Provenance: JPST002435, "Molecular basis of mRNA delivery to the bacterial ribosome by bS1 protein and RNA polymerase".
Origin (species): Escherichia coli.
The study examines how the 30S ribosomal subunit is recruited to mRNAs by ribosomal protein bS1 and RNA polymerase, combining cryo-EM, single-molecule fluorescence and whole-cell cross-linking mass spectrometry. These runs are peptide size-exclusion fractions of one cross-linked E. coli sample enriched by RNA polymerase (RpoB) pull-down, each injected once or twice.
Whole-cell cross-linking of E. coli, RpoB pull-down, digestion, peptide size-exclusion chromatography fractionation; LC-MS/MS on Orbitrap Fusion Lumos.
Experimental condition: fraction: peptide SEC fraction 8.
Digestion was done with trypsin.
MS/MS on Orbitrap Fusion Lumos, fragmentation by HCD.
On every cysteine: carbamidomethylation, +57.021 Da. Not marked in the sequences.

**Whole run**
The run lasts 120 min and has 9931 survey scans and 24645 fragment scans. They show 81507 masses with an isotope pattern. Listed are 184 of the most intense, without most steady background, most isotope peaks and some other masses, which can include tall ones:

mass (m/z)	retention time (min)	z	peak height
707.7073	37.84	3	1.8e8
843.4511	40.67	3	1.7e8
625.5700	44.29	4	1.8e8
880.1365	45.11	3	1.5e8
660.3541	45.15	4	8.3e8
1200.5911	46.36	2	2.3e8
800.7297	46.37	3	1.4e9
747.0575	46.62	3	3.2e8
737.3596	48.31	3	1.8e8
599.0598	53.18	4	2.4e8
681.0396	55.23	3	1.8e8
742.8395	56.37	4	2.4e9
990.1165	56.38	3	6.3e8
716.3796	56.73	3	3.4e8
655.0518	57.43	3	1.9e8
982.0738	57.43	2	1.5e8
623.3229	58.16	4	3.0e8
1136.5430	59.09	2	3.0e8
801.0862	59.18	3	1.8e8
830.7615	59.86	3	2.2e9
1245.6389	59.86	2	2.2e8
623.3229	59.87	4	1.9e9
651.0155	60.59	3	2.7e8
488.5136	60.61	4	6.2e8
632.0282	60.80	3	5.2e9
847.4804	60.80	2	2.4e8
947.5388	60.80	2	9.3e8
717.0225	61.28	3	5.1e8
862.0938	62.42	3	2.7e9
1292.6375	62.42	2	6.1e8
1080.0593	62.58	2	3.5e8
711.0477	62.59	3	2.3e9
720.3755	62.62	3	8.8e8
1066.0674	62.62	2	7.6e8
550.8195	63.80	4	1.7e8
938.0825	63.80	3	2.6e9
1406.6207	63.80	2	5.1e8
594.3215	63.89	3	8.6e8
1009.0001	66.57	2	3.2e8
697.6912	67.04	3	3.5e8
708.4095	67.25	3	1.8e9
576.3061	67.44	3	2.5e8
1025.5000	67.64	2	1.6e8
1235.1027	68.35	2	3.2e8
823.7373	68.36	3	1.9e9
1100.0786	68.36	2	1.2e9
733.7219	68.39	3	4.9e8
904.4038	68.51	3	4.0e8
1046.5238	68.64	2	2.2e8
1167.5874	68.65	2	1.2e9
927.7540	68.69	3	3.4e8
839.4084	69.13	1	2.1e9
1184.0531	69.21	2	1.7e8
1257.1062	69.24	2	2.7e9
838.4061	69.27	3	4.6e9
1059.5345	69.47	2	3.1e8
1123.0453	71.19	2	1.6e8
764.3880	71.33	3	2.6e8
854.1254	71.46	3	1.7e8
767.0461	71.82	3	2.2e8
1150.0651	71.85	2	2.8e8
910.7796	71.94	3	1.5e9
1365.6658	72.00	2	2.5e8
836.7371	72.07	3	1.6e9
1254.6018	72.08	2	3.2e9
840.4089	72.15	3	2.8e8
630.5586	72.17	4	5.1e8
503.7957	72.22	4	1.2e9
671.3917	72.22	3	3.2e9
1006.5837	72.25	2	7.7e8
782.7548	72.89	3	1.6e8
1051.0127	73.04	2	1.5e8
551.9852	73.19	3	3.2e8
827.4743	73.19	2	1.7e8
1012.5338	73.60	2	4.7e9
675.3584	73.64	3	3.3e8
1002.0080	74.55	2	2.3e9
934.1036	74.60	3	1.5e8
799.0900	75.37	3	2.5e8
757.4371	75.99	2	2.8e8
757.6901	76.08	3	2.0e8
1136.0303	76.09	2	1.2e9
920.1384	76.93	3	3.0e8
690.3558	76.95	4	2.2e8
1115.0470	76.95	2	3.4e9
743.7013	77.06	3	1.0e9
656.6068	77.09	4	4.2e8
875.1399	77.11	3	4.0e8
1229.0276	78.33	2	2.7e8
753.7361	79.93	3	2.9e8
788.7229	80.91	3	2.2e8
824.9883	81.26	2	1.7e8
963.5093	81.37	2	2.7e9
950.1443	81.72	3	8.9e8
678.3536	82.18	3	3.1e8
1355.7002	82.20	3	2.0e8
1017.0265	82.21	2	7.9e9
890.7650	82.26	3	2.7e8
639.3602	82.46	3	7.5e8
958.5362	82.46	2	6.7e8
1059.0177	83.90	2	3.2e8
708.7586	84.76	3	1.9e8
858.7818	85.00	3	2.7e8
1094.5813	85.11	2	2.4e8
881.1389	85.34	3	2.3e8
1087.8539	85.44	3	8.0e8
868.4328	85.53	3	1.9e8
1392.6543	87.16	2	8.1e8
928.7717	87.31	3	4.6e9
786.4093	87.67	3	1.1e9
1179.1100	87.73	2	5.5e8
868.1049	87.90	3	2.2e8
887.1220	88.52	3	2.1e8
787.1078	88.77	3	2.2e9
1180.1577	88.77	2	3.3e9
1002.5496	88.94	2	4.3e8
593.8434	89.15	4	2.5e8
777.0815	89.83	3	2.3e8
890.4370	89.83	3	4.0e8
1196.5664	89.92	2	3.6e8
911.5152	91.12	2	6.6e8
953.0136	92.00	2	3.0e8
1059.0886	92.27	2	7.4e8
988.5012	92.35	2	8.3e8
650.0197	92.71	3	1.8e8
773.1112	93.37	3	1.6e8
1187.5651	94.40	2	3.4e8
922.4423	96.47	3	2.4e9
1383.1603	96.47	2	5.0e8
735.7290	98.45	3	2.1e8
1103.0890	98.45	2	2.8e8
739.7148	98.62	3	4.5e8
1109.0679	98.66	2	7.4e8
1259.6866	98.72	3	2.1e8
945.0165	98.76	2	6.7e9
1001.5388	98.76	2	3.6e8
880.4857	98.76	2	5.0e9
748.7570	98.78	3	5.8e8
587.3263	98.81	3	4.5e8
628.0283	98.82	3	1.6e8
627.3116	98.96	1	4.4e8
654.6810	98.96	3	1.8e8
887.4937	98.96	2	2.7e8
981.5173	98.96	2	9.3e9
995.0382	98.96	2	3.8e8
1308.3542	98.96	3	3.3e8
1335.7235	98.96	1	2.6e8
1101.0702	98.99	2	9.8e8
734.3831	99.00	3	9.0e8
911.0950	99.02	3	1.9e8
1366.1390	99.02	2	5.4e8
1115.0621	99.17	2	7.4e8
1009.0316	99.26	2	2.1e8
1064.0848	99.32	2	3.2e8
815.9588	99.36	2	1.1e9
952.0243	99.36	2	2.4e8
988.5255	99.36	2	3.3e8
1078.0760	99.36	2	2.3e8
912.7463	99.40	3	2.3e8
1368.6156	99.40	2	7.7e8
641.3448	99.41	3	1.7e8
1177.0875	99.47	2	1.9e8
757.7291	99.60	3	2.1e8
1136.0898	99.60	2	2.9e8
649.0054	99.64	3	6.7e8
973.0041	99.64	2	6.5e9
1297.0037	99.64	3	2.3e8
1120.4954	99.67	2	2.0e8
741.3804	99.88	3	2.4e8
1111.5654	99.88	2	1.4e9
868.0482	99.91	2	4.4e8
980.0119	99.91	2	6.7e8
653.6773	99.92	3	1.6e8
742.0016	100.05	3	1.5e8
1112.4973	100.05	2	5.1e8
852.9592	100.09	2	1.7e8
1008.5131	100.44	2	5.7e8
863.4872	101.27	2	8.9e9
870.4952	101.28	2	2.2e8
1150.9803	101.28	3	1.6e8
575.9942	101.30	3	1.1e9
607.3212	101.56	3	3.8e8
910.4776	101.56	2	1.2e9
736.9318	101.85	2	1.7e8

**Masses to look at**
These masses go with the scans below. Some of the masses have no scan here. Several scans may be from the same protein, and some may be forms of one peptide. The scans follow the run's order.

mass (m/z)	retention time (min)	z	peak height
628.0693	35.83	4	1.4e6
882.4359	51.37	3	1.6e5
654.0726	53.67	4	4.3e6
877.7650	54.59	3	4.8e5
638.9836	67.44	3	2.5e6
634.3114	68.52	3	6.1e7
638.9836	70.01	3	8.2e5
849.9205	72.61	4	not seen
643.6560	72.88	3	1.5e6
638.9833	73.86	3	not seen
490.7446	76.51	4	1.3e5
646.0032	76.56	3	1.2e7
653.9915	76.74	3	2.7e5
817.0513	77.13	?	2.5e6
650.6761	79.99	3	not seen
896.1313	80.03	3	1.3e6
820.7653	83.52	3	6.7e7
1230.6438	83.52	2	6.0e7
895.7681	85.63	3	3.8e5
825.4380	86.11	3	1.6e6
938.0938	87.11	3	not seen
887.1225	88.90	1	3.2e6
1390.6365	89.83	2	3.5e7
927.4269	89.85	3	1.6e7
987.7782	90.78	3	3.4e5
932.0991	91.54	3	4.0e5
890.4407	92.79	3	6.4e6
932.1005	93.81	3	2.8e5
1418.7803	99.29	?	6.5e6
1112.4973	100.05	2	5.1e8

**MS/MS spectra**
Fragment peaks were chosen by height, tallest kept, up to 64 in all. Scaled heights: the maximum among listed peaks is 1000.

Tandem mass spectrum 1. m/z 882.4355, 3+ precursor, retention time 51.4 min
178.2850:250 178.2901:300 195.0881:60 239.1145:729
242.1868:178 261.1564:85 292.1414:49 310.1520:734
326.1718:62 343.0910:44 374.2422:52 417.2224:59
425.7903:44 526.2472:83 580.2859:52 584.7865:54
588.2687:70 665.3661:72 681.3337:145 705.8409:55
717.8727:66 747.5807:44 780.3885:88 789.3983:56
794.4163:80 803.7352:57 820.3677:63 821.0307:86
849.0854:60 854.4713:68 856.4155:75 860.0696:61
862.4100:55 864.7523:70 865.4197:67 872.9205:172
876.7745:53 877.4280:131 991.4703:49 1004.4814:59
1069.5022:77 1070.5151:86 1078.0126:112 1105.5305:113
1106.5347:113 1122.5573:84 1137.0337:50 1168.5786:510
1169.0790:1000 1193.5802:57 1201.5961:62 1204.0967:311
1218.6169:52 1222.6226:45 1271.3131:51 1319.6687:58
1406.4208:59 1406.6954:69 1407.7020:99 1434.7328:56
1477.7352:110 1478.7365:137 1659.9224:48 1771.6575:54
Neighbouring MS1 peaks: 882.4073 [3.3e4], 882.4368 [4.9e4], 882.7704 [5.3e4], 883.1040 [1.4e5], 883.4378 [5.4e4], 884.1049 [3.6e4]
What each peak is: none made
Best candidate: no peptide assigned

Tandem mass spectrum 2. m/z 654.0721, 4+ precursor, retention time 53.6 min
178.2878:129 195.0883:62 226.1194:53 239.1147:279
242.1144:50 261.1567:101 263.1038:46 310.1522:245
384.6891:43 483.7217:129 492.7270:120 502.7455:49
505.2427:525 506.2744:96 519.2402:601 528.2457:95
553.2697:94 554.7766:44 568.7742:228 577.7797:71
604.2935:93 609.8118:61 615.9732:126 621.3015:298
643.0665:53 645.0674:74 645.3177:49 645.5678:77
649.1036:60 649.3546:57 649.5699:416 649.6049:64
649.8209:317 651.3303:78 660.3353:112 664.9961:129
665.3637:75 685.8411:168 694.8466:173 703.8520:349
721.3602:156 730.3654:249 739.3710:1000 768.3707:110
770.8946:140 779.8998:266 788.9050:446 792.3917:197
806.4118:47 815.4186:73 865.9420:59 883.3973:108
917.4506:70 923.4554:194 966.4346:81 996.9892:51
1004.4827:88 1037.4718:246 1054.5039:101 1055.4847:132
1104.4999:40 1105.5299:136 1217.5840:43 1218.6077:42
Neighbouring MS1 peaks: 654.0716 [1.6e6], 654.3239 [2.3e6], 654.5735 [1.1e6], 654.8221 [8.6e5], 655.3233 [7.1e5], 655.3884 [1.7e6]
What each peak is: none made
Best candidate: no confident match

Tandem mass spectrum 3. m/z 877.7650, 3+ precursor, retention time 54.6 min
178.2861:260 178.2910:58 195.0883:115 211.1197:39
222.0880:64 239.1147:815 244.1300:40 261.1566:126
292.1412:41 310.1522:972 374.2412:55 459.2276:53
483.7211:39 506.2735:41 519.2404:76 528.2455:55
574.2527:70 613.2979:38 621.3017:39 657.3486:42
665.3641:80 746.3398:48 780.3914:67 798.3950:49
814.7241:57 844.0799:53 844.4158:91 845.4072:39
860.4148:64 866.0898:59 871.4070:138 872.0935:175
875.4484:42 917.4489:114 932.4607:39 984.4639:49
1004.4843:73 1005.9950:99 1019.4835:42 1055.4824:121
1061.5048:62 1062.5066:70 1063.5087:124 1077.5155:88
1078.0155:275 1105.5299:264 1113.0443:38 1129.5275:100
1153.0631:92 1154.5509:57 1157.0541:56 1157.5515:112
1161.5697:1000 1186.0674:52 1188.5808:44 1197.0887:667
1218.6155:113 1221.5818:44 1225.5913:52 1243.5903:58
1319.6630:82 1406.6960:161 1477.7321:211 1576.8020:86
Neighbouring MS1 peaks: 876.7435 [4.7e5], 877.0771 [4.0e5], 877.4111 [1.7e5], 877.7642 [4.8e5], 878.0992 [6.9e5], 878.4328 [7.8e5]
What each peak is: 261.1566 y2 | 374.2412 y3 | 665.3641 y6 | 780.3914 y7 | 917.4489 y8 | 459.2276 y8++ | 1004.4843 y9 | 1105.5299 y10 | 1218.6155 y11 | 1319.6630 y12 | 1406.6960 y13 | 1477.7321 y14 | 1576.8020 y15 | 932.4607 y18++ | 1005.9950 y19++ | 1063.5087 y20++ | 1113.0443 y21++ | 1161.5697 y22++ | 1197.0887 y23++ | 798.3950 y23+++ | 844.0799 y24+++ | 239.1147 b2 | 310.1522 b3 | 506.2735 b5 | 621.3017 b6 | 1055.4824 b10 | 528.2455 b10++ | 1154.5509 b11 | 1225.5913 b12 | 613.2979 b12++ | 1019.4835 b20++ | 1129.5275 b22++ | 1186.0674 b23++ | 244.1300 y2-NH3 | 1153.0631 y22-NH3++ | 1188.5808 y23-NH3++ | 292.1412 b3-H2O | 483.7211 b9-H2O++ | 519.2404 b10-H2O++ | 211.1197 a2 | 872.0935 prec-NH3+++ | 574.2527 internal-PVDFD | 844.4158 y24+++ isotope
Best candidate: THAPVDFDTAVASTITSHDAGYINK 0.99
Protein: Formate acetyltransferase 1 (pflB, P09373)

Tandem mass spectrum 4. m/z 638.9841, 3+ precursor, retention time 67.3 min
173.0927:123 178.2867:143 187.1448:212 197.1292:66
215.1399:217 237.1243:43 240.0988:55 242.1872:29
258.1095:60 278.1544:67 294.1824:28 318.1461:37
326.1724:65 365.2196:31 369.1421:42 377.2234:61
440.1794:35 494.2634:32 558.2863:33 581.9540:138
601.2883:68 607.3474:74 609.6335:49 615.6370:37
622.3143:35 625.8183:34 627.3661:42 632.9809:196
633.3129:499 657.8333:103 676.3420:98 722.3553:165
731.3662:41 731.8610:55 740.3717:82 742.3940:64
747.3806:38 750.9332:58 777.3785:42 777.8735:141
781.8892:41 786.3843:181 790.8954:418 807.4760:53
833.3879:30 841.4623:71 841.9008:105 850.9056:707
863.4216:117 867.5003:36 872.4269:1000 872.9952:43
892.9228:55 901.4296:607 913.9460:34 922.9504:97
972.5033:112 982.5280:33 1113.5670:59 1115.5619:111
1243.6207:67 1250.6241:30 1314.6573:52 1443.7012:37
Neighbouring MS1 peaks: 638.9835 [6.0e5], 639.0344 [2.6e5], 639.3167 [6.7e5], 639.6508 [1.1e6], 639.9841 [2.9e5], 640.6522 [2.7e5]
What each peak is: 278.1544 y2 | 377.2234 y3 | 627.3661 y5 | 742.3940 y6 | 841.4623 y7 | 972.5033 y8 | 1115.5619 y9 | 558.2863 y9++ | 1243.6207 y10 | 622.3143 y10++ | 1314.6573 y11 | 657.8333 y11++ | 1443.7012 y12 | 722.3553 y12++ | 786.3843 y13++ | 850.9056 y14++ | 901.4296 y15++ | 215.1399 b2 | 601.2883 b5 | 777.3785 y13-H2O++ | 777.8735 y13-NH3++ | 841.9008 y14-H2O++ | 892.9228 y15-NH3++ | 197.1292 b2-H2O | 326.1724 b3-H2O | 187.1448 a2 | 632.9809 prec-H2O+++ | 633.3129 prec-NH3+++ | 240.0988 internal-EQ-H2O | 258.1095 internal-EQ
Best candidate: ITEQEAQE(me)MVDHLVMK 0.90
Protein: Formate acetyltransferase 1 (pflB, P09373)

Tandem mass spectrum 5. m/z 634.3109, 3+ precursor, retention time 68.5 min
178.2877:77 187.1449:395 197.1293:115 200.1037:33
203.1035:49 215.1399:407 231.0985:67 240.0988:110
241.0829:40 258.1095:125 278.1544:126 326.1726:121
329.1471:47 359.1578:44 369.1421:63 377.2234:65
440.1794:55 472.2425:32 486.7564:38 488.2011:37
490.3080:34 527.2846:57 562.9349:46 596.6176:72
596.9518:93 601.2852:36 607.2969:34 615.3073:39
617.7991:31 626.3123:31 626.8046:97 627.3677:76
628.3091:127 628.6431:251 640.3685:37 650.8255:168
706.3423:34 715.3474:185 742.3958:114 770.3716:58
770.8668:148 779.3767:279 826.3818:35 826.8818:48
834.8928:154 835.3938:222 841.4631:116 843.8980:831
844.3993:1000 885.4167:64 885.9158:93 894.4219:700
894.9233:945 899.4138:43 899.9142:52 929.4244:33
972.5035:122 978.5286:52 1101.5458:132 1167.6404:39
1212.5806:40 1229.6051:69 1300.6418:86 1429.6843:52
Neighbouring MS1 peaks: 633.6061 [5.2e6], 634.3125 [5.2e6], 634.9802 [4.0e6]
Compared with scan 4, this peptide measures about 14.02 Da lighter. The peaks in common include that scan's b2, b5, y2, y3, y5, y6, y7 and y8. Moved by the same mass, divided by the ion's charge: scan 4's y9 to 1101.5458, y10 to 1229.6051, y10++ to 615.3073, y11 to 1300.6418, y11++ to 650.8255.
What each peak is: 278.1544 y2 | 377.2234 y3 | 490.3080 y4 | 627.3677 y5 | 742.3958 y6 | 841.4631 y7 | 972.5035 y8 | 486.7564 y8++ | 1101.5458 y9 | 1229.6051 y10 | 615.3073 y10++ | 1300.6418 y11 | 650.8255 y11++ | 1429.6843 y12 | 715.3474 y12++ | 779.3767 y13++ | 843.8980 y14++ | 562.9349 y14+++ | 894.4219 y15++ | 596.6176 y15+++ | 215.1399 b2 | 472.2425 b4 | 601.2852 b5 | 929.4244 b8 | 1212.5806 y10-NH3 | 706.3423 y12-H2O++ | 770.3716 y13-H2O++ | 770.8668 y13-NH3++ | 834.8928 y14-H2O++ | 885.4167 y15-H2O++ | 885.9158 y15-NH3++ | 197.1293 b2-H2O | 326.1726 b3-H2O | 187.1449 a2 | 628.3091 prec-H2O+++ | 628.6431 prec-NH3+++ | 200.1037 internal-AQ | 203.1035 internal-TE-CO | 231.0985 internal-TE | 240.0988 internal-EQ-H2O | 258.1095 internal-EQ | 329.1471 internal-QEA | 359.1578 internal-TEQ | 488.2011 internal-TEQE | 596.9518 y15+++ isotope | 835.3938 y14-H2O++ isotope | 844.3993 y14++ isotope | 894.9233 y15++ isotope
Best candidate: ITEQEAQEMVDHLVMK 0.99
Protein: Formate acetyltransferase 1 (pflB, P09373)

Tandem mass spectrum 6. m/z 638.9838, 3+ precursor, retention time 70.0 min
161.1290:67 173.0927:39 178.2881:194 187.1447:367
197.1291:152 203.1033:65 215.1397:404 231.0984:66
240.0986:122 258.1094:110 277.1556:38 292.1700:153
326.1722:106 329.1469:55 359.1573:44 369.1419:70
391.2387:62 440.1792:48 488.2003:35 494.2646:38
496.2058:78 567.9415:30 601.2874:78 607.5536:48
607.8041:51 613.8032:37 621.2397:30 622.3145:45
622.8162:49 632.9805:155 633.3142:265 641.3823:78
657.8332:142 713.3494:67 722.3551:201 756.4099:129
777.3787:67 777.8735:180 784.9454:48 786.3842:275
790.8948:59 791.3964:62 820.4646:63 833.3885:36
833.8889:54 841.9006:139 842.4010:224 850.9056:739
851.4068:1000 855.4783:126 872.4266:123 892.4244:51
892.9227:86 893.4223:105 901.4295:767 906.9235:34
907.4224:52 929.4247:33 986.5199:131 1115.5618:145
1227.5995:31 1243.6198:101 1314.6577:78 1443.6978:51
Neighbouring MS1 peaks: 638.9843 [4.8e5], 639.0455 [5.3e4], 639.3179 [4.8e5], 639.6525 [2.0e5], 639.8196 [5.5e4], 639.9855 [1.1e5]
What each peak is: none made
Best candidate: not identified

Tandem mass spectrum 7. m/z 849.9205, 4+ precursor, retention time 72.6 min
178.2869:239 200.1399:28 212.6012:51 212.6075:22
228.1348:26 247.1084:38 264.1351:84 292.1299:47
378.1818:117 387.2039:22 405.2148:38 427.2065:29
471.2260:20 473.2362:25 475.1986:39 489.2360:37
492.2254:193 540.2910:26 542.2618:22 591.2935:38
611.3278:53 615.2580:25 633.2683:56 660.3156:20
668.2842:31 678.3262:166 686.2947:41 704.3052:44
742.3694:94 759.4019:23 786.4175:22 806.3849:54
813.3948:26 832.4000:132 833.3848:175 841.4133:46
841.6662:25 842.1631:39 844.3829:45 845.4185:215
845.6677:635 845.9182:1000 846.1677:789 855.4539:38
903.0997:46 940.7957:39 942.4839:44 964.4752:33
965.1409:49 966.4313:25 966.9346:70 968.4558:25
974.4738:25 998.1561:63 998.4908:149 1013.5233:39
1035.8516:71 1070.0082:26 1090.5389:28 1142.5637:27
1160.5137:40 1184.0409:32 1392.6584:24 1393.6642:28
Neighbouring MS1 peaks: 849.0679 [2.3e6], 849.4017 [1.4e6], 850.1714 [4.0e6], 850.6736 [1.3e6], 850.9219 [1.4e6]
What each peak is: 427.2065 y3 | 540.2910 y4 | 611.3278 y5 | 742.3694 y6 | 855.4539 y7 | 942.4839 y8 | 1013.5233 y9 | 1142.5637 y10 | 1392.6584 y12 | 968.4558 y16++ | 1184.0409 y19++ | 903.0997 y22+++ | 940.7957 y23+++ | 964.4752 y24+++ | 998.1561 y25+++ | 1035.8516 y26+++ | 292.1299 b2 | 405.2148 b3 | 1393.6642 b23++ | 387.2039 b3-H2O | 489.2360 b4-NH3 | 786.4175 b7-H2O | 264.1351 a2 | 845.4185 prec-H2O++++ | 845.6677 prec-NH3++++ | 542.2618 internal-KYSY | 845.9182 prec-NH3++++ isotope | 846.1677 prec-NH3++++ 2nd isotope | 998.4908 y25+++ isotope
Best candidate: QYITALNIIHYMHDKYSYEASLMALHDR 0.99
Protein: Formate acetyltransferase 1 (pflB, P09373)

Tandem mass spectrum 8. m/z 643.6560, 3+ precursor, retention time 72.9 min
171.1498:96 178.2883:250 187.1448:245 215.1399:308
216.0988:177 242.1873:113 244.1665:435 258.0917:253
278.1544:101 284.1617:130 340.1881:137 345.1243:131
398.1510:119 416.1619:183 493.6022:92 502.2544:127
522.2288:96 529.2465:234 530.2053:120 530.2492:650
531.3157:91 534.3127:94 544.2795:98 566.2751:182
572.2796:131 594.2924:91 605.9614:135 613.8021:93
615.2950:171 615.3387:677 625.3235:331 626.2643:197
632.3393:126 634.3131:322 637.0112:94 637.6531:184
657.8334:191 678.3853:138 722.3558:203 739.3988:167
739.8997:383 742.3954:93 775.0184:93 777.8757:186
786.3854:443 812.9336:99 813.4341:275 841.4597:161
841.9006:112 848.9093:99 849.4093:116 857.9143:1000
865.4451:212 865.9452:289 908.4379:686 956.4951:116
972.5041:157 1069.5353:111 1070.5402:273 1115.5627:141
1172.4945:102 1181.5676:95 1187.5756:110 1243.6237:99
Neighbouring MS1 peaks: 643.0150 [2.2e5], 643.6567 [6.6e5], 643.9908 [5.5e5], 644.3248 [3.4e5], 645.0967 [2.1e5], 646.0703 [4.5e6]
Compared with scan 4, the neutral mass is about 14.02 Da heavier. Shared peaks include that scan's y6, y7, y8, y9, y10, y11++, y12++ and y13++. Moved by the same mass, divided by the ion's charge: scan 4's b5 to 615.2950, y14++ to 857.9143, y15++ to 908.4379.
What each peak is: 278.1544 y2 | 742.3954 y6 | 841.4597 y7 | 972.5041 y8 | 1115.5627 y9 | 1243.6237 y10 | 657.8334 y11++ | 722.3558 y12++ | 786.3854 y13++ | 857.9143 y14++ | 572.2796 y14+++ | 908.4379 y15++ | 605.9614 y15+++ | 215.1399 b2 | 615.2950 b5 | 1187.5756 b10 | 613.8021 y10-NH3++ | 777.8757 y13-NH3++ | 848.9093 y14-H2O++ | 340.1881 b3-H2O | 187.1448 a2 | 637.6531 prec-H2O+++ | 849.4093 y14-H2O++ isotope
Best candidate: ITE(me)QEAQE(me)MVDHLVMK 0.90
Protein: Formate acetyltransferase 1 (pflB, P09373)

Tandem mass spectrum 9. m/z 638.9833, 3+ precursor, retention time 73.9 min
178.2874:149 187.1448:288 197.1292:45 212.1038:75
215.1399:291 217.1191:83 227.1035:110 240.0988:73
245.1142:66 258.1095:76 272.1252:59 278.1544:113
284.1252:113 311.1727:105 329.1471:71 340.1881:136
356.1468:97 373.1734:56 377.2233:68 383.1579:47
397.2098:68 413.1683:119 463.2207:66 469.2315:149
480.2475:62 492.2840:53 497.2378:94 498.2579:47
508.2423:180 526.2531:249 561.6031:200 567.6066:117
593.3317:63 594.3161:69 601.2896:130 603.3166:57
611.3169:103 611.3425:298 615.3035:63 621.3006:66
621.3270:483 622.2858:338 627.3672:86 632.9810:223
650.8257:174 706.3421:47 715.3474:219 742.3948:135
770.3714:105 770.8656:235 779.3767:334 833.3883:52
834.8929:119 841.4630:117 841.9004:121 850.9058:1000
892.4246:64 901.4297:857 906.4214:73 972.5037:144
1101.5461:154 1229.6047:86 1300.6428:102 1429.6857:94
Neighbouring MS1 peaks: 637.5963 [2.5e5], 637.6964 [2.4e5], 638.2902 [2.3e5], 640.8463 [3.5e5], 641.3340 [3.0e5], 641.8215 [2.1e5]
The same precursor as scan 4, but 7 min later. A modification may sit on another residue here, which would move the fragments between the two sites. Recurring here: scan 4's y2, y3, y5, y6, y7, y8, y14++ and y15++.
What each peak is: 278.1544 y2 | 377.2233 y3 | 627.3672 y5 | 742.3948 y6 | 841.4630 y7 | 972.5037 y8 | 1101.5461 y9 | 1229.6047 y10 | 1300.6428 y11 | 650.8257 y11++ | 1429.6857 y12 | 715.3474 y12++ | 779.3767 y13++ | 850.9058 y14++ | 567.6066 y14+++ | 901.4297 y15++ | 601.2896 y15+++ | 215.1399 b2 | 615.3035 b5 | 706.3421 y12-H2O++ | 770.3714 y13-H2O++ | 770.8656 y13-NH3++ | 841.9004 y14-H2O++ | 892.4246 y15-H2O++ | 197.1292 b2-H2O | 340.1881 b3-H2O | 469.2315 b4-NH3 | 187.1448 a2 | 632.9810 prec-H2O+++ | 217.1191 internal-TE(me)-CO | 227.1035 internal-TE(me)-H2O | 240.0988 internal-QE-H2O | 245.1142 internal-TE(me) | 258.1095 internal-QE | 272.1252 internal-E(me)Q | 329.1471 internal-QEA | 373.1734 internal-TE(me)Q
Best candidate: ITE(me)QEAQEMVDHLVMK 0.90
Protein: Formate acetyltransferase 1 (pflB, P09373)

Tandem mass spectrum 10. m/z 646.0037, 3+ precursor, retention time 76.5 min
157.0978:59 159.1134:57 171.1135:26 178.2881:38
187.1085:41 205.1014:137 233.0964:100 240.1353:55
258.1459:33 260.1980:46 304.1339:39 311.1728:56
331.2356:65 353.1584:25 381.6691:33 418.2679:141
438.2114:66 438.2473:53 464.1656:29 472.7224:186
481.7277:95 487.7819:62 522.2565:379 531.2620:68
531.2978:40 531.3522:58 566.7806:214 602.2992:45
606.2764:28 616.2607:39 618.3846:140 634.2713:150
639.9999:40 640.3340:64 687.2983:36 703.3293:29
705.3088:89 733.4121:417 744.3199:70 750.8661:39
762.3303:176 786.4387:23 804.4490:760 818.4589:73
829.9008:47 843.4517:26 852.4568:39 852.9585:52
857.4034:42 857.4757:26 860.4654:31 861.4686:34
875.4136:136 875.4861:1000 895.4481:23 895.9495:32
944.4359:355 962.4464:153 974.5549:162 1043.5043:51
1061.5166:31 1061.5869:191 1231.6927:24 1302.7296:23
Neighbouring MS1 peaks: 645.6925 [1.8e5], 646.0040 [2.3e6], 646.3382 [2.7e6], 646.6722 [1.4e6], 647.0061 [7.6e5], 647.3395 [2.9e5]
What each peak is: 260.1980 y2 | 331.2356 y3 | 418.2679 y4 | 531.3522 y5 | 618.3846 y6 | 733.4121 y7 | 804.4490 y8 | 875.4861 y9 | 438.2473 y9++ | 974.5549 y10 | 487.7819 y10++ | 1061.5869 y11 | 531.2978 y11++ | 1231.6927 y13 | 1302.7296 y14 | 852.4568 y18++ | 233.0964 b2 | 304.1339 b3 | 464.1656 b4 | 634.2713 b6 | 705.3088 b7 | 762.3303 b8 | 875.4136 b9 | 962.4464 b10 | 1061.5166 b11 | 786.4387 y8-H2O | 857.4757 y9-H2O | 843.4517 y18-H2O++ | 616.2607 b6-H2O | 687.2983 b7-H2O | 744.3199 b8-H2O | 857.4034 b9-H2O | 944.4359 b10-H2O | 1043.5043 b11-H2O | 205.1014 a2 | 606.2764 a6 | 639.9999 prec-H2O+++ | 640.3340 prec-NH3+++ | 159.1134 internal-SV-CO | 171.1135 internal-GI | 187.1085 internal-SV | 240.1353 internal-GLS-H2O | 258.1459 internal-GLS | 852.9585 y18++ isotope
Best candidate: TMACGIAGLSVAADSLSAIK 0.99
Protein: Formate acetyltransferase 1 (pflB, P09373)

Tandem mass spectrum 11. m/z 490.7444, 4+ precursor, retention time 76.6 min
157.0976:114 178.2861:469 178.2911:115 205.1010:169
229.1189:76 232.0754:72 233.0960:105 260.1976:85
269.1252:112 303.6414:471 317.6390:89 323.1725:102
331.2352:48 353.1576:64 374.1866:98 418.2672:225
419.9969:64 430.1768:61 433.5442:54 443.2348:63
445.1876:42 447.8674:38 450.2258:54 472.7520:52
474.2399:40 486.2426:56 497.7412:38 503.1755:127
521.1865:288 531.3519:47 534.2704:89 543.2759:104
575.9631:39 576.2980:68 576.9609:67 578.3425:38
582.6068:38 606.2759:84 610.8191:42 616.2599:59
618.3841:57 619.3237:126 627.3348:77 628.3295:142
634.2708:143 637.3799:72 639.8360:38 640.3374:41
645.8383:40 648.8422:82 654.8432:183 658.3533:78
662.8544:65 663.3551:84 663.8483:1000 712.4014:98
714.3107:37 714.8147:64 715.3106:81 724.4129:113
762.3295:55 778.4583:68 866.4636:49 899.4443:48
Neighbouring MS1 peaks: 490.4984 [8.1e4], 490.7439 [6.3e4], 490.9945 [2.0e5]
Against scan 10, the neutral mass is about 23.96 Da heavier. Recurring here: that scan's b2, b6, b8, y2, y3, y4, y5 and y6. Moved by the same mass, divided by the ion's charge: that scan's y9 to 899.4443, y9++ to 450.2258, y11++ to 543.2759.
What each peak is: 260.1976 y2 | 331.2352 y3 | 418.2672 y4 | 531.3519 y5 | 618.3841 y6 | 899.4443 y9 | 450.2258 y9++ | 543.2759 y11++ | 628.3295 y13++ | 663.8483 y14++ | 233.0960 b2 | 521.1865 b5 | 634.2708 b6 | 762.3295 b8 | 534.2704 y11-H2O++ | 619.3237 y13-H2O++ | 654.8432 y14-H2O++ | 503.1755 b5-H2O | 616.2599 b6-H2O | 205.1010 a2 | 606.2759 a6 | 486.2426 prec-H2O++++ | 232.0754 internal-AC
Best candidate: TMACGIAGLSVAADSLSAIK + an aluminium ion in place of three protons (+23.958 Da) (site open) 0.90
Protein: Formate acetyltransferase 1 (pflB, P09373)

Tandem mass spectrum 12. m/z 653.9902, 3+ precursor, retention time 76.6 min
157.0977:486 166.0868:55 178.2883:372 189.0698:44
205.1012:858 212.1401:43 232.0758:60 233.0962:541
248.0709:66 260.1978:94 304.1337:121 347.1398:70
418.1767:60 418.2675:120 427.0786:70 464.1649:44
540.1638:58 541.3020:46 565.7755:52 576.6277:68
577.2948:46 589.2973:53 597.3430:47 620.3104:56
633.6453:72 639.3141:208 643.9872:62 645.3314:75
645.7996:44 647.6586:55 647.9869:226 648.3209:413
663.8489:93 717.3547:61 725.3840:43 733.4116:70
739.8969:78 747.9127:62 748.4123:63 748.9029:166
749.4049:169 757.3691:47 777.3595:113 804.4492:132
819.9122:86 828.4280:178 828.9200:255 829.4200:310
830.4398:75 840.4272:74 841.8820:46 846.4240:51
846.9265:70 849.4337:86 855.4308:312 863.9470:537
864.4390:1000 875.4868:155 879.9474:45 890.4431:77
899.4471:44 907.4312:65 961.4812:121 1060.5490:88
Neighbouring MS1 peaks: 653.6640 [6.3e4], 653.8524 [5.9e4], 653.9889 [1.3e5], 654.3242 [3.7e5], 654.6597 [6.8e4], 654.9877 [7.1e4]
What each peak is: 260.1978 y2 | 418.2675 y4 | 757.3691 y7 | 899.4471 y9 | 663.8489 y14++ | 748.9029 y16++ | 828.9200 y17++ | 864.4390 y18++ | 576.6277 y18+++ | 620.3104 y19+++ | 233.0962 b2 | 304.1337 b3 | 464.1649 b4 | 739.8969 y16-H2O++ | 819.9122 y17-H2O++ | 855.4308 y18-H2O++ | 205.1012 a2 | 647.9869 prec-H2O+++ | 232.0758 internal-AC | 648.3209 prec-H2O+++ isotope | 749.4049 y16++ isotope | 829.4200 y17++ isotope
Best candidate: TMACGIAGLSVAADSLSAIK with an aluminium ion in place of three protons (+23.958 Da) (unlocalised) 0.40; alternatively something unlisted 0.60
Protein: Formate acetyltransferase 1 (pflB, P09373), if the peptide is right

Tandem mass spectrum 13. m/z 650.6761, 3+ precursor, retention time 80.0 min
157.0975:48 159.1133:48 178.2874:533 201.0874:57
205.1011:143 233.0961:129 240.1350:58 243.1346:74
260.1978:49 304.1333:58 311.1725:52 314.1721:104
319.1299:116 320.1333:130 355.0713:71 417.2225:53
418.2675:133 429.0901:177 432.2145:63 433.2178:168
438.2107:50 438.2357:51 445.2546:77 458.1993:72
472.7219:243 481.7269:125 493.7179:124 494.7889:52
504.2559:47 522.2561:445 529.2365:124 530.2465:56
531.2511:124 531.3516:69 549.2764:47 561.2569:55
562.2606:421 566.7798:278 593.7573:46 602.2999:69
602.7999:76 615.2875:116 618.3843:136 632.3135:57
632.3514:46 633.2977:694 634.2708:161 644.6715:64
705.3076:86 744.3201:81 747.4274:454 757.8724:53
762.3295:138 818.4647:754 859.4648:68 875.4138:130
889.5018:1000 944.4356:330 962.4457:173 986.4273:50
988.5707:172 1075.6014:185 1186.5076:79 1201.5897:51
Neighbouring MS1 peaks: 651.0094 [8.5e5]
What each peak is: none made
Best candidate: unknown

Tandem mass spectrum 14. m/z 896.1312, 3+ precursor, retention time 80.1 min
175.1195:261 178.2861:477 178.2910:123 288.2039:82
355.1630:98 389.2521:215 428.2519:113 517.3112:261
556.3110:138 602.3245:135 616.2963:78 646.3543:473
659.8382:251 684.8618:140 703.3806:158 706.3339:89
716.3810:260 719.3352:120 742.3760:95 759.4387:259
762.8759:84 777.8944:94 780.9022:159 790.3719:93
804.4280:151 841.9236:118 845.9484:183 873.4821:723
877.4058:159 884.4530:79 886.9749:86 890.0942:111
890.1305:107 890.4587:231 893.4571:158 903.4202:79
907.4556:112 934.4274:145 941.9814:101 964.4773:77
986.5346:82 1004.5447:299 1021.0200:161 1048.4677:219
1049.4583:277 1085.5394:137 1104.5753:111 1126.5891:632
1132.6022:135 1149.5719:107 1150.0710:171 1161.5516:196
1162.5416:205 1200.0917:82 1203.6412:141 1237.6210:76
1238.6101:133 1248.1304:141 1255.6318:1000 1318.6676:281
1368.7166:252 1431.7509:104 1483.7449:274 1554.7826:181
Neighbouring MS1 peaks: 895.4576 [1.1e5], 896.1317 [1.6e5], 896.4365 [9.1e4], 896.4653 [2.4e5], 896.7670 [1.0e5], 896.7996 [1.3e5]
What each peak is: 175.1195 y1 | 288.2039 y2 | 389.2521 y3 | 517.3112 y4 | 646.3543 y5 | 759.4387 y6 | 873.4821 y7 | 1126.5891 y10 | 1255.6318 y11 | 1368.7166 y12 | 684.8618 y12++ | 1483.7449 y13 | 742.3760 y13++ | 1554.7826 y14 | 777.8944 y14++ | 841.9236 y15++ | 941.9814 y17++ | 428.2519 b4 | 556.3110 b5 | 703.3806 b6 | 804.4280 b7 | 1004.5447 b9 | 1132.6022 b10 | 1203.6412 b11 | 602.3245 b11++ | 1318.6676 b12 | 659.8382 b12++ | 1431.7509 b13 | 716.3810 b13++ | 780.9022 b14++ | 907.4556 b17++ | 964.4773 b18++ | 1021.0200 b19++ | 1085.5394 b20++ | 1149.5719 b21++ | 1200.0917 b22++ | 1237.6210 y11-H2O | 1238.6101 y11-NH3 | 986.5346 b9-H2O | 1248.1304 b23-NH3++ | 890.1305 prec-H2O+++ | 890.4587 prec-NH3+++ | 1150.0710 b21++ isotope
Best candidate: DKLAQFTSLQADLEN(-nh3)GVNLEQTIR 0.70; alternatively something unlisted 0.30
Protein: Formate acetyltransferase 1 (pflB, P09373), if the peptide is right

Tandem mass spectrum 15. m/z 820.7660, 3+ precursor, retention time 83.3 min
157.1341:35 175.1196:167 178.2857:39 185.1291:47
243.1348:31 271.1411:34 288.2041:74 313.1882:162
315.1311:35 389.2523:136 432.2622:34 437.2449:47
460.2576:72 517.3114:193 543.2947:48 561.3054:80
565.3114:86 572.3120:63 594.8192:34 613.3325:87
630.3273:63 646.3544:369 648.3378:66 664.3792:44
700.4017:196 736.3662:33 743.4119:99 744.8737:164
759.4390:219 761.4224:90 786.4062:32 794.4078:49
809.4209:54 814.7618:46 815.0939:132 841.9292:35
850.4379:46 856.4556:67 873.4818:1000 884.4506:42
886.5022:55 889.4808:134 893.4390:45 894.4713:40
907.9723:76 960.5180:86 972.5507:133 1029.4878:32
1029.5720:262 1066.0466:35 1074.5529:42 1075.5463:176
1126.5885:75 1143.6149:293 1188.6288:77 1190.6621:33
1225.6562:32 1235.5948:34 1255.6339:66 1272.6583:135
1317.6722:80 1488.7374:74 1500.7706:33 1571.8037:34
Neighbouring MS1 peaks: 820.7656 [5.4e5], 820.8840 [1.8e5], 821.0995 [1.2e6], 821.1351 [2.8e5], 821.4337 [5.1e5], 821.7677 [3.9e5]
What each peak is: 175.1196 y1 | 288.2041 y2 | 389.2523 y3 | 517.3114 y4 | 646.3544 y5 | 759.4390 y6 | 873.4818 y7 | 437.2449 y7++ | 972.5507 y8 | 1029.5720 y9 | 1143.6149 y10 | 572.3120 y10++ | 1272.6583 y11 | 1500.7706 y13 | 1571.8037 y14 | 786.4062 y14++ | 850.4379 y15++ | 1074.5529 y19++ | 185.1291 b2 | 313.1882 b3 | 460.2576 b4 | 561.3054 b5 | 648.3378 b6 | 761.4224 b7 | 889.4808 b8 | 960.5180 b9 | 1075.5463 b10 | 1188.6288 b11 | 1317.6722 b12 | 1488.7374 b14 | 856.4556 y7-NH3 | 1126.5885 y10-NH3 | 1255.6339 y11-NH3 | 841.9292 y15-NH3++ | 1066.0466 y19-NH3++ | 543.2947 b5-H2O | 630.3273 b6-H2O | 743.4119 b7-H2O | 157.1341 a2 | 432.2622 a4 | 814.7618 prec-H2O+++ | 815.0939 prec-NH3+++ | 243.1348 internal-LE | 271.1411 internal-NGV | 315.1311 internal-QAD
Best candidate: LAQFTSLQADLENGVNLEQTIR 0.99
Protein: Formate acetyltransferase 1 (pflB, P09373)
Likely interfering peptide: DNPPQDLIDLNPNQSVPTLVDR/3 at m/z 820.76, with 700.4017 y6 | 886.5022 y8 | 893.4390 b8 | 1225.6562 y11 | 1235.5948 b11

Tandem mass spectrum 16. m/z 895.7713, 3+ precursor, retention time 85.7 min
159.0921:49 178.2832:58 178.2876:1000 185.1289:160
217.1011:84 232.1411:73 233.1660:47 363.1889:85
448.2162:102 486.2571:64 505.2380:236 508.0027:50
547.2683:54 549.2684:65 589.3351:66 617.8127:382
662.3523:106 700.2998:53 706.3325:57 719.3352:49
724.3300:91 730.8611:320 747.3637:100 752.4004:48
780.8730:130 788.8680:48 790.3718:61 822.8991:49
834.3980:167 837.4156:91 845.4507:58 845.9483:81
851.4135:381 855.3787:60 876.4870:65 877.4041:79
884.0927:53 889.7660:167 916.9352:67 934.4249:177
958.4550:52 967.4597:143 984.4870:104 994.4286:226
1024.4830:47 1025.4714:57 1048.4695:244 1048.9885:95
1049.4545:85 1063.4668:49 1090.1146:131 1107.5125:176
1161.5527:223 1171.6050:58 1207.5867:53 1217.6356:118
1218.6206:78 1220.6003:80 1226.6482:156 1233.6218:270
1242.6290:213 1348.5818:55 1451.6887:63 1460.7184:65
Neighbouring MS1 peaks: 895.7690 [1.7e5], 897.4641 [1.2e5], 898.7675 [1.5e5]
What each peak is: 363.1889 y3 | 549.2684 y4 | 662.3523 y5 | 876.4870 y7 | 617.8127 y10++ | 1460.7184 y12 | 730.8611 y12++ | 822.8991 y14++ | 851.4135 y15++ | 916.9352 y16++ | 967.4597 y17++ | 1048.9885 y18++ | 589.3351 b5 | 752.4004 b6 | 984.4870 b8 | 1451.6887 b13 | 958.4550 y17-H2O++ | 1024.4830 b9-NH3 | 1207.5867 b11-H2O | 233.1660 a2 | 889.7660 prec-H2O+++ | 159.0921 W immonium
Best candidate: FLNTLYTMGPSPEPNM(ox)TILWSEK 0.99
Protein: Formate acetyltransferase 1 (pflB, P09373)

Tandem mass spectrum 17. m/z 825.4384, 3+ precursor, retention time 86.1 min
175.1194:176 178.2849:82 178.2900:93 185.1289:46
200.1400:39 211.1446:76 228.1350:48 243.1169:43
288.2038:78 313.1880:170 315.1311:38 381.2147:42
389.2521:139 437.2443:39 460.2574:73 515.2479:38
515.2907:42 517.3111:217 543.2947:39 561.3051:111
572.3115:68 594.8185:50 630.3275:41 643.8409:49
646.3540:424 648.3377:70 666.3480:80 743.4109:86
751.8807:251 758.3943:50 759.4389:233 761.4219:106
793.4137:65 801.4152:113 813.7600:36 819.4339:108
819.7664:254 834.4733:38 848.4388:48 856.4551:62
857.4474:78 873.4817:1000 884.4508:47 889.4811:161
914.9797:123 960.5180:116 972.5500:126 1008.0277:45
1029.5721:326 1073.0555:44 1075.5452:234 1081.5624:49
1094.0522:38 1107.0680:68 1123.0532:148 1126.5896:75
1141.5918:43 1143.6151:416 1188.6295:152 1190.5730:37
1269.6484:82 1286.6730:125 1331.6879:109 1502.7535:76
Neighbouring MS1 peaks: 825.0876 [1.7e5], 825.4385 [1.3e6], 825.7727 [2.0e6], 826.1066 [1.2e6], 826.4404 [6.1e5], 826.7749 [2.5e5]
Against scan 15, this peptide measures about 14.02 Da heavier. Shared peaks include scan 15's y5, y6, y7, y7++, y8, y9, y10 and y10++. Shifted by that mass, divided by the ion's charge: that scan's b12 to 1331.6879, b14 to 1502.7535, y11 to 1286.6730, y14++ to 793.4137, y15++ to 857.4474.
What each peak is: 175.1194 y1 | 288.2038 y2 | 389.2521 y3 | 517.3111 y4 | 646.3540 y5 | 759.4389 y6 | 873.4817 y7 | 437.2443 y7++ | 972.5500 y8 | 1029.5721 y9 | 515.2907 y9++ | 1143.6151 y10 | 572.3115 y10++ | 1286.6730 y11 | 643.8409 y11++ | 793.4137 y14++ | 857.4474 y15++ | 1008.0277 y18++ | 1081.5624 y19++ | 185.1289 b2 | 313.1880 b3 | 460.2574 b4 | 561.3051 b5 | 648.3377 b6 | 761.4219 b7 | 889.4811 b8 | 960.5180 b9 | 1075.5452 b10 | 1188.6295 b11 | 1331.6879 b12 | 1502.7535 b14 | 856.4551 y7-NH3 | 1126.5896 y10-NH3 | 1269.6484 y11-NH3 | 848.4388 y15-H2O++ | 1073.0555 y19-NH3++ | 543.2947 b5-H2O | 630.3275 b6-H2O | 743.4109 b7-H2O | 819.4339 prec-H2O+++ | 819.7664 prec-NH3+++ | 200.1400 internal-NL-CO | 228.1350 internal-NL | 315.1311 internal-QAD
Best candidate: LAQFTSLQADLE(me)NGVNLEQTIR 0.90
Protein: Formate acetyltransferase 1 (pflB, P09373)

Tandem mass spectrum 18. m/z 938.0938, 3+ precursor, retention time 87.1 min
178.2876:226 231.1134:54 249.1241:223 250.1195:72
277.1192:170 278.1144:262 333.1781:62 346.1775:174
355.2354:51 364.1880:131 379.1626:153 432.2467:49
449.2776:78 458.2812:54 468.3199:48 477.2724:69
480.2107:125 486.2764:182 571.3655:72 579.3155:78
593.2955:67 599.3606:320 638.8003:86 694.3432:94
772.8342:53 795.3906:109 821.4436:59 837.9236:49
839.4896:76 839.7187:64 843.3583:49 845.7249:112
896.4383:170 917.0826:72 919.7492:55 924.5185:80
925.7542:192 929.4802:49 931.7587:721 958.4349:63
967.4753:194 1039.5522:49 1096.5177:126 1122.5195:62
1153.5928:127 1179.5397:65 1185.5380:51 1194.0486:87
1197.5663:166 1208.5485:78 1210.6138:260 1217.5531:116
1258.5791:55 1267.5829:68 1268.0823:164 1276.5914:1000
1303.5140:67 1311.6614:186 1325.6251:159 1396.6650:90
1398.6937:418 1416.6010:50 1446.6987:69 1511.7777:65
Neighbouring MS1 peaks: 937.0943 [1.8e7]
What each peak is: 480.2107 y3 | 593.2955 y4 | 694.3432 y5 | 795.3906 y6 | 896.4383 y7 | 967.4753 y8 | 1096.5177 y9 | 1197.5663 y10 | 1325.6251 y12 | 1396.6650 y13 | 1217.5531 y22++ | 1268.0823 y23++ | 845.7249 y23+++ | 278.1144 b2 | 379.1626 b3 | 1303.5140 b11 | 1416.6010 b12 | 1208.5485 y22-H2O++ | 250.1195 a2
Best candidate: NYTPYEGDESFLAGATEATTTLW(diox)DK 0.90
Protein: Formate acetyltransferase 1 (pflB, P09373)

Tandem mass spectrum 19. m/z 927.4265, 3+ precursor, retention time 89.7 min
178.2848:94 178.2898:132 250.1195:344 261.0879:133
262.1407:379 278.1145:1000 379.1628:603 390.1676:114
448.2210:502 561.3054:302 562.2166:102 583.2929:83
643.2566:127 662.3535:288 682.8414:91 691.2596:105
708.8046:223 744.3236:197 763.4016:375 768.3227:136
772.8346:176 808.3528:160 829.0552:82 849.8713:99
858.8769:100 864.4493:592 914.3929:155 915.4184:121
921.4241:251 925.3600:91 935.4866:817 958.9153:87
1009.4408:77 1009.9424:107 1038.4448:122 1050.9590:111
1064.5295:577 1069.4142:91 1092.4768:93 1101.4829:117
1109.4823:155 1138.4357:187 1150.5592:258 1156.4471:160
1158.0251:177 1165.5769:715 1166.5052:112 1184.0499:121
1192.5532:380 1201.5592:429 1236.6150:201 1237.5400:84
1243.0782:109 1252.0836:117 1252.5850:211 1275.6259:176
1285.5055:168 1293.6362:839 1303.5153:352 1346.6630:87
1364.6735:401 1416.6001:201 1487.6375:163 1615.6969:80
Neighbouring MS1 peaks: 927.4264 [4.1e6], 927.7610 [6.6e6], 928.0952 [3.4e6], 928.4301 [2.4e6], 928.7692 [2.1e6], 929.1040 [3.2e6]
Against scan 18, the neutral mass is about 32.00 Da lighter. Shared peaks include that scan's b2, b3, b11 and b12. Moved by the same mass: scan 18's y4 to 561.3054, y5 to 662.3535, y6 to 763.4016, y7 to 864.4493, y8 to 935.4866.
What each peak is: 262.1407 y2 | 448.2210 y3 | 561.3054 y4 | 662.3535 y5 | 763.4016 y6 | 864.4493 y7 | 935.4866 y8 | 1064.5295 y9 | 1165.5769 y10 | 583.2929 y10++ | 1236.6150 y11 | 1293.6362 y12 | 1364.6735 y13 | 682.8414 y13++ | 1201.5592 y22++ | 1252.0836 y23++ | 278.1145 b2 | 379.1628 b3 | 768.3227 b6 | 1069.4142 b9 | 1156.4471 b10 | 1303.5153 b11 | 1416.6001 b12 | 1487.6375 b13 | 1615.6969 b15 | 1275.6259 y12-H2O | 1346.6630 y13-H2O | 1192.5532 y22-H2O++ | 1243.0782 y23-H2O++ | 261.0879 b2-NH3 | 1138.4357 b10-H2O | 1285.5055 b11-H2O | 250.1195 a2 | 921.4241 prec-H2O+++ | 390.1676 internal-PYE | 562.2166 internal-PYEGD | 691.2596 internal-PYEGDE | 1252.5850 y23++ isotope
Best candidate: NYTPYEGDESFLAGATEATTTLWDK 0.99
Protein: Formate acetyltransferase 1 (pflB, P09373)

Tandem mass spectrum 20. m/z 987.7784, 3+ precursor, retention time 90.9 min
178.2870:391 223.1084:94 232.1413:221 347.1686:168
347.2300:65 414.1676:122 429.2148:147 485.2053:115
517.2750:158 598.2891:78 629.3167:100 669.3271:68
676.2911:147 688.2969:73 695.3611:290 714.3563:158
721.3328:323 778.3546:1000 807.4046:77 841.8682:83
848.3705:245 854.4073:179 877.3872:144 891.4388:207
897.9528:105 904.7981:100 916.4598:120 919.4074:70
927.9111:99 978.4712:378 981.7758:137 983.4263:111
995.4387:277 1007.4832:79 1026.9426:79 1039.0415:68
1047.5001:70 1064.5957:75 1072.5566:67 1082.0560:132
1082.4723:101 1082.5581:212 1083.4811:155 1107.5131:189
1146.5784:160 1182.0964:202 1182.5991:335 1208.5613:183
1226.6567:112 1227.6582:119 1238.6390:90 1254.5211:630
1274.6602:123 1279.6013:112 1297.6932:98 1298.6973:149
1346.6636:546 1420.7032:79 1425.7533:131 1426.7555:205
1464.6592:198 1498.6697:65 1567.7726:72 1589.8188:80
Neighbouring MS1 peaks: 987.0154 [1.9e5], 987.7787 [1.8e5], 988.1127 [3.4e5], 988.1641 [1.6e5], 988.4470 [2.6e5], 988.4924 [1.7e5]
What each peak is: 232.1413 y2 | 347.1686 y3 | 517.2750 y5 | 721.3328 y7 | 778.3546 y8 | 891.4388 y9 | 978.4712 y10 | 1107.5131 y11 | 1208.5613 y12 | 1279.6013 y13 | 854.4073 y16++ | 848.3705 b7 | 995.4387 b8 | 1082.4723 b9 | 1254.5211 b11 | 1464.6592 b13 | 714.3563 y8-CH4SO | 981.7758 prec-H2O+++ | 429.2148 internal-PIW(diox)
Best candidate: TPEYDELFSGDPIW(diox)ATESIGGM(ox)GLDGR 0.90
Protein: Formate acetyltransferase 1 (pflB, P09373)

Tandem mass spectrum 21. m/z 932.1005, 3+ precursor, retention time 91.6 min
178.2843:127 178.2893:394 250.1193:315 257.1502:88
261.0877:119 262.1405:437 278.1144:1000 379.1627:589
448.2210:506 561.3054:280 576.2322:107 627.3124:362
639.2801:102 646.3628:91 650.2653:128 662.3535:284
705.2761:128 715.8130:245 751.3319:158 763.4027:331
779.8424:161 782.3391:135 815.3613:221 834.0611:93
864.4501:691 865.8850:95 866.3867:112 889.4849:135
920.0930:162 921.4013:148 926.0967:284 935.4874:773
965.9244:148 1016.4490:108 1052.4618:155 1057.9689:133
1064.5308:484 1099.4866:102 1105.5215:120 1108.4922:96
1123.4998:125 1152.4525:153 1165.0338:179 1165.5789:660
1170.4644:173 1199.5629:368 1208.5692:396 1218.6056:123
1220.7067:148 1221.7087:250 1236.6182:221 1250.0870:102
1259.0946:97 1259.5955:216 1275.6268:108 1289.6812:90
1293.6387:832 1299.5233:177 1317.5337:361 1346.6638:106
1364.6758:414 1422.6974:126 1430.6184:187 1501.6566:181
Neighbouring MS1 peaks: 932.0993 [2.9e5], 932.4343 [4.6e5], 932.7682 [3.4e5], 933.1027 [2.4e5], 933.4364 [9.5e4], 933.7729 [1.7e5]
Compared with scan 19, the neutral mass is about 14.02 Da heavier. Shared peaks include scan 19's y6, y7, y8, y9, y10, y11, y12 and y13. Moved by the same mass: that scan's b6 to 782.3391, b10 to 1170.4644, b11 to 1317.5337, b12 to 1430.6184, b13 to 1501.6566.
What each peak is: 262.1405 y2 | 448.2210 y3 | 561.3054 y4 | 662.3535 y5 | 763.4027 y6 | 864.4501 y7 | 935.4874 y8 | 1064.5308 y9 | 1165.5789 y10 | 1236.6182 y11 | 1293.6387 y12 | 1364.6758 y13 | 1208.5692 y22++ | 1259.0946 y23++ | 278.1144 b2 | 379.1627 b3 | 639.2801 b5 | 782.3391 b6 | 1170.4644 b10 | 1317.5337 b11 | 1430.6184 b12 | 1501.6566 b13 | 1218.6056 y11-H2O | 1275.6268 y12-H2O | 1346.6638 y13-H2O | 1199.5629 y22-H2O++ | 1250.0870 y23-H2O++ | 261.0877 b2-NH3 | 1152.4525 b10-H2O | 1299.5233 b11-H2O | 250.1193 a2 | 926.0967 prec-H2O+++ | 576.2322 internal-PYE(me)GD | 705.2761 internal-PYE(me)GDE | 1259.5955 y23++ isotope
Best candidate: NYTPYE(me)GDESFLAGATEATTTLWDK 0.80; alternatively NYTPYEGDE(me)SFLAGATEATTTLWDK 0.05; alternatively something unlisted 0.15
Protein: Formate acetyltransferase 1 (pflB, P09373)

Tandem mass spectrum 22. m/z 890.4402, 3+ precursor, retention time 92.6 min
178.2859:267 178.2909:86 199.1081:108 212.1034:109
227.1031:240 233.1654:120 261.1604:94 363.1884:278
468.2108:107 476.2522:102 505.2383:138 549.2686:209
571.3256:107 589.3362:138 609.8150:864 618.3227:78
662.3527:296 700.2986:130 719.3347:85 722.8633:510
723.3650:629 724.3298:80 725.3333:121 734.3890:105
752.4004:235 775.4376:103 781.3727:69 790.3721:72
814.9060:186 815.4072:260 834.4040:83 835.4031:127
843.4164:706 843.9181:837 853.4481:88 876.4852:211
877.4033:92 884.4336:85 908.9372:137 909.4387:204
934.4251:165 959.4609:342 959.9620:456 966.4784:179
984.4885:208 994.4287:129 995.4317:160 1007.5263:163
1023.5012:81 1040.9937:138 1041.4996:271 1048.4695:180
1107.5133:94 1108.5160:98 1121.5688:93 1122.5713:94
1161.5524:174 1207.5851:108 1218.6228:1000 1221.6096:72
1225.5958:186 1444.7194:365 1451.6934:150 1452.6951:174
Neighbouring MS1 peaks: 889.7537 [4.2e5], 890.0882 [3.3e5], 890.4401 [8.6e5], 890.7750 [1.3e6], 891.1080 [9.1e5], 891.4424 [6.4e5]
Compared with scan 16, the neutral mass is about 15.99 Da lighter. The peaks in common include scan 16's b5, b6, b8, b13, y3, y4, y5 and y7. Moved by the same mass, divided by the ion's charge: that scan's y10++ to 609.8150, y12 to 1444.7194, y12++ to 722.8633, y14++ to 814.9060, y15++ to 843.4164.
What each peak is: 363.1884 y3 | 549.2686 y4 | 662.3527 y5 | 775.4376 y6 | 876.4852 y7 | 1007.5263 y8 | 1121.5688 y9 | 1218.6228 y10 | 609.8150 y10++ | 1444.7194 y12 | 722.8633 y12++ | 814.9060 y14++ | 843.4164 y15++ | 908.9372 y16++ | 959.4609 y17++ | 1040.9937 y18++ | 261.1604 b2 | 476.2522 b4 | 589.3362 b5 | 752.4004 b6 | 853.4481 b7 | 984.4885 b8 | 1225.5958 b11 | 1451.6934 b13 | 834.4040 y15-H2O++ | 571.3256 b5-H2O | 734.3890 b6-H2O | 966.4784 b8-H2O | 1023.5012 b9-H2O | 1207.5851 b11-H2O | 233.1654 a2 | 884.4336 prec-H2O+++ | 199.1081 internal-PE-CO | 212.1034 internal-PN | 227.1031 internal-PE | 723.3650 y12++ isotope | 815.4072 y14++ isotope | 843.9181 y15++ isotope | 909.4387 y16++ isotope | 959.9620 y17++ isotope | 1041.4996 y18++ isotope | 1122.5713 y9 isotope | 1452.6951 b13 isotope
Best candidate: FLNTLYTMGPSPEPNMTILWSEK 0.99
Protein: Formate acetyltransferase 1 (pflB, P09373)
Likely interfering peptide: AAAWFAEEDTGAQVLLCSEIGSEGR/3 at m/z 889.75, with 505.2383 y5 | 618.3227 y6 | 994.4287 y9 | 1107.5133 y10

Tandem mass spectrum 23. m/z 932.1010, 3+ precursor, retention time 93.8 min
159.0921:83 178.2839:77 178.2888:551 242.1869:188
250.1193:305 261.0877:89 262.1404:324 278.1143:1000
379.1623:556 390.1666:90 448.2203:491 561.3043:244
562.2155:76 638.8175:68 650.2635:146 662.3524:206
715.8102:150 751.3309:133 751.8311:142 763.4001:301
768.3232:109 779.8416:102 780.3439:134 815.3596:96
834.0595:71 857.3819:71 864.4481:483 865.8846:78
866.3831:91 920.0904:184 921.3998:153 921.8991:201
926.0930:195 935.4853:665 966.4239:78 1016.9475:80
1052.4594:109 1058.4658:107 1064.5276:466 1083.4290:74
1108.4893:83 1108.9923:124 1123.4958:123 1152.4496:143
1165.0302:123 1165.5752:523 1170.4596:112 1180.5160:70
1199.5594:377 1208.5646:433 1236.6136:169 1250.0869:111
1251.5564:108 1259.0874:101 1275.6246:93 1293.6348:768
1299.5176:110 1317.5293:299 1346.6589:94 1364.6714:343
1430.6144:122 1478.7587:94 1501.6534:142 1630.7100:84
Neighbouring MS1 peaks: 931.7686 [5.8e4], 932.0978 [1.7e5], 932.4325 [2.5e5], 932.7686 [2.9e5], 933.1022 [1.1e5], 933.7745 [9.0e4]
What each peak is: none made
Best candidate: unknown

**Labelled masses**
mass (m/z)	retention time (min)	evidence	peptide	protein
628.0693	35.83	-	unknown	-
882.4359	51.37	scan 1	unknown	-
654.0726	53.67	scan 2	unknown	-
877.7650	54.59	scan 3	THAPVDFDTAVASTITSHDAGYINK	pflB
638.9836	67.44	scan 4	ITEQEAQE(me)MVDHLVMK	pflB
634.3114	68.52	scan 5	ITEQEAQEMVDHLVMK	pflB
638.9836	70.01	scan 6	unknown	-
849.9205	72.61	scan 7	QYITALNIIHYMHDKYSYEASLMALHDR	pflB
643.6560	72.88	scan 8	ITE(me)QEAQE(me)MVDHLVMK	pflB
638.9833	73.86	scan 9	ITE(me)QEAQEMVDHLVMK	pflB
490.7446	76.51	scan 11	TMACGIAGLSVAADSLSAIK with an aluminium ion in place of three protons (+23.958 Da) (unlocalised)	pflB
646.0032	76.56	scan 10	TMACGIAGLSVAADSLSAIK	pflB
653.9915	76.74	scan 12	TMACGIAGLSVAADSLSAIK + an aluminium ion in place of three protons (+23.958 Da) (site open) (only a guess)	pflB, if the peptide is right
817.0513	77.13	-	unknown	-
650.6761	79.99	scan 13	unknown	-
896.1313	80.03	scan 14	DKLAQFTSLQADLEN(-nh3)GVNLEQTIR (uncertain)	pflB, if the peptide is right
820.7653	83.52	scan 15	LAQFTSLQADLENGVNLEQTIR	pflB
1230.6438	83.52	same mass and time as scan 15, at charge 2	LAQFTSLQADLENGVNLEQTIR	pflB
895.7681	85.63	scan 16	FLNTLYTMGPSPEPNM(ox)TILWSEK	pflB
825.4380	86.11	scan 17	LAQFTSLQADLE(me)NGVNLEQTIR	pflB
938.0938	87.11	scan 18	NYTPYEGDESFLAGATEATTTLW(diox)DK	pflB
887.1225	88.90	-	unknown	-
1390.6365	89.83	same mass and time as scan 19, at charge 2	NYTPYEGDESFLAGATEATTTLWDK	pflB
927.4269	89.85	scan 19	NYTPYEGDESFLAGATEATTTLWDK	pflB
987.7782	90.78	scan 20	TPEYDELFSGDPIW(diox)ATESIGGM(ox)GLDGR	pflB
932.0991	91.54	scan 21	NYTPYE(me)GDESFLAGATEATTTLWDK (site uncertain)	pflB
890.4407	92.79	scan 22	FLNTLYTMGPSPEPNMTILWSEK	pflB
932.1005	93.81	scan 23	unknown	-
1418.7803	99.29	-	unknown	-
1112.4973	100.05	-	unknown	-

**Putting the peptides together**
- Scans 3, 4, 5, 7, 8, 9, 10, 11, 15, 16, 17, 18, 19, 20, 21 and 22: 8 peptides of Formate acetyltransferase 1 (pflB, P09373). These scans cover residues 33-57, 68-92, 198-219, 297-312, 321-347, 357-379, 490-517 and 522-541 of its 760 residues. Scans 12 and 14 may belong here too.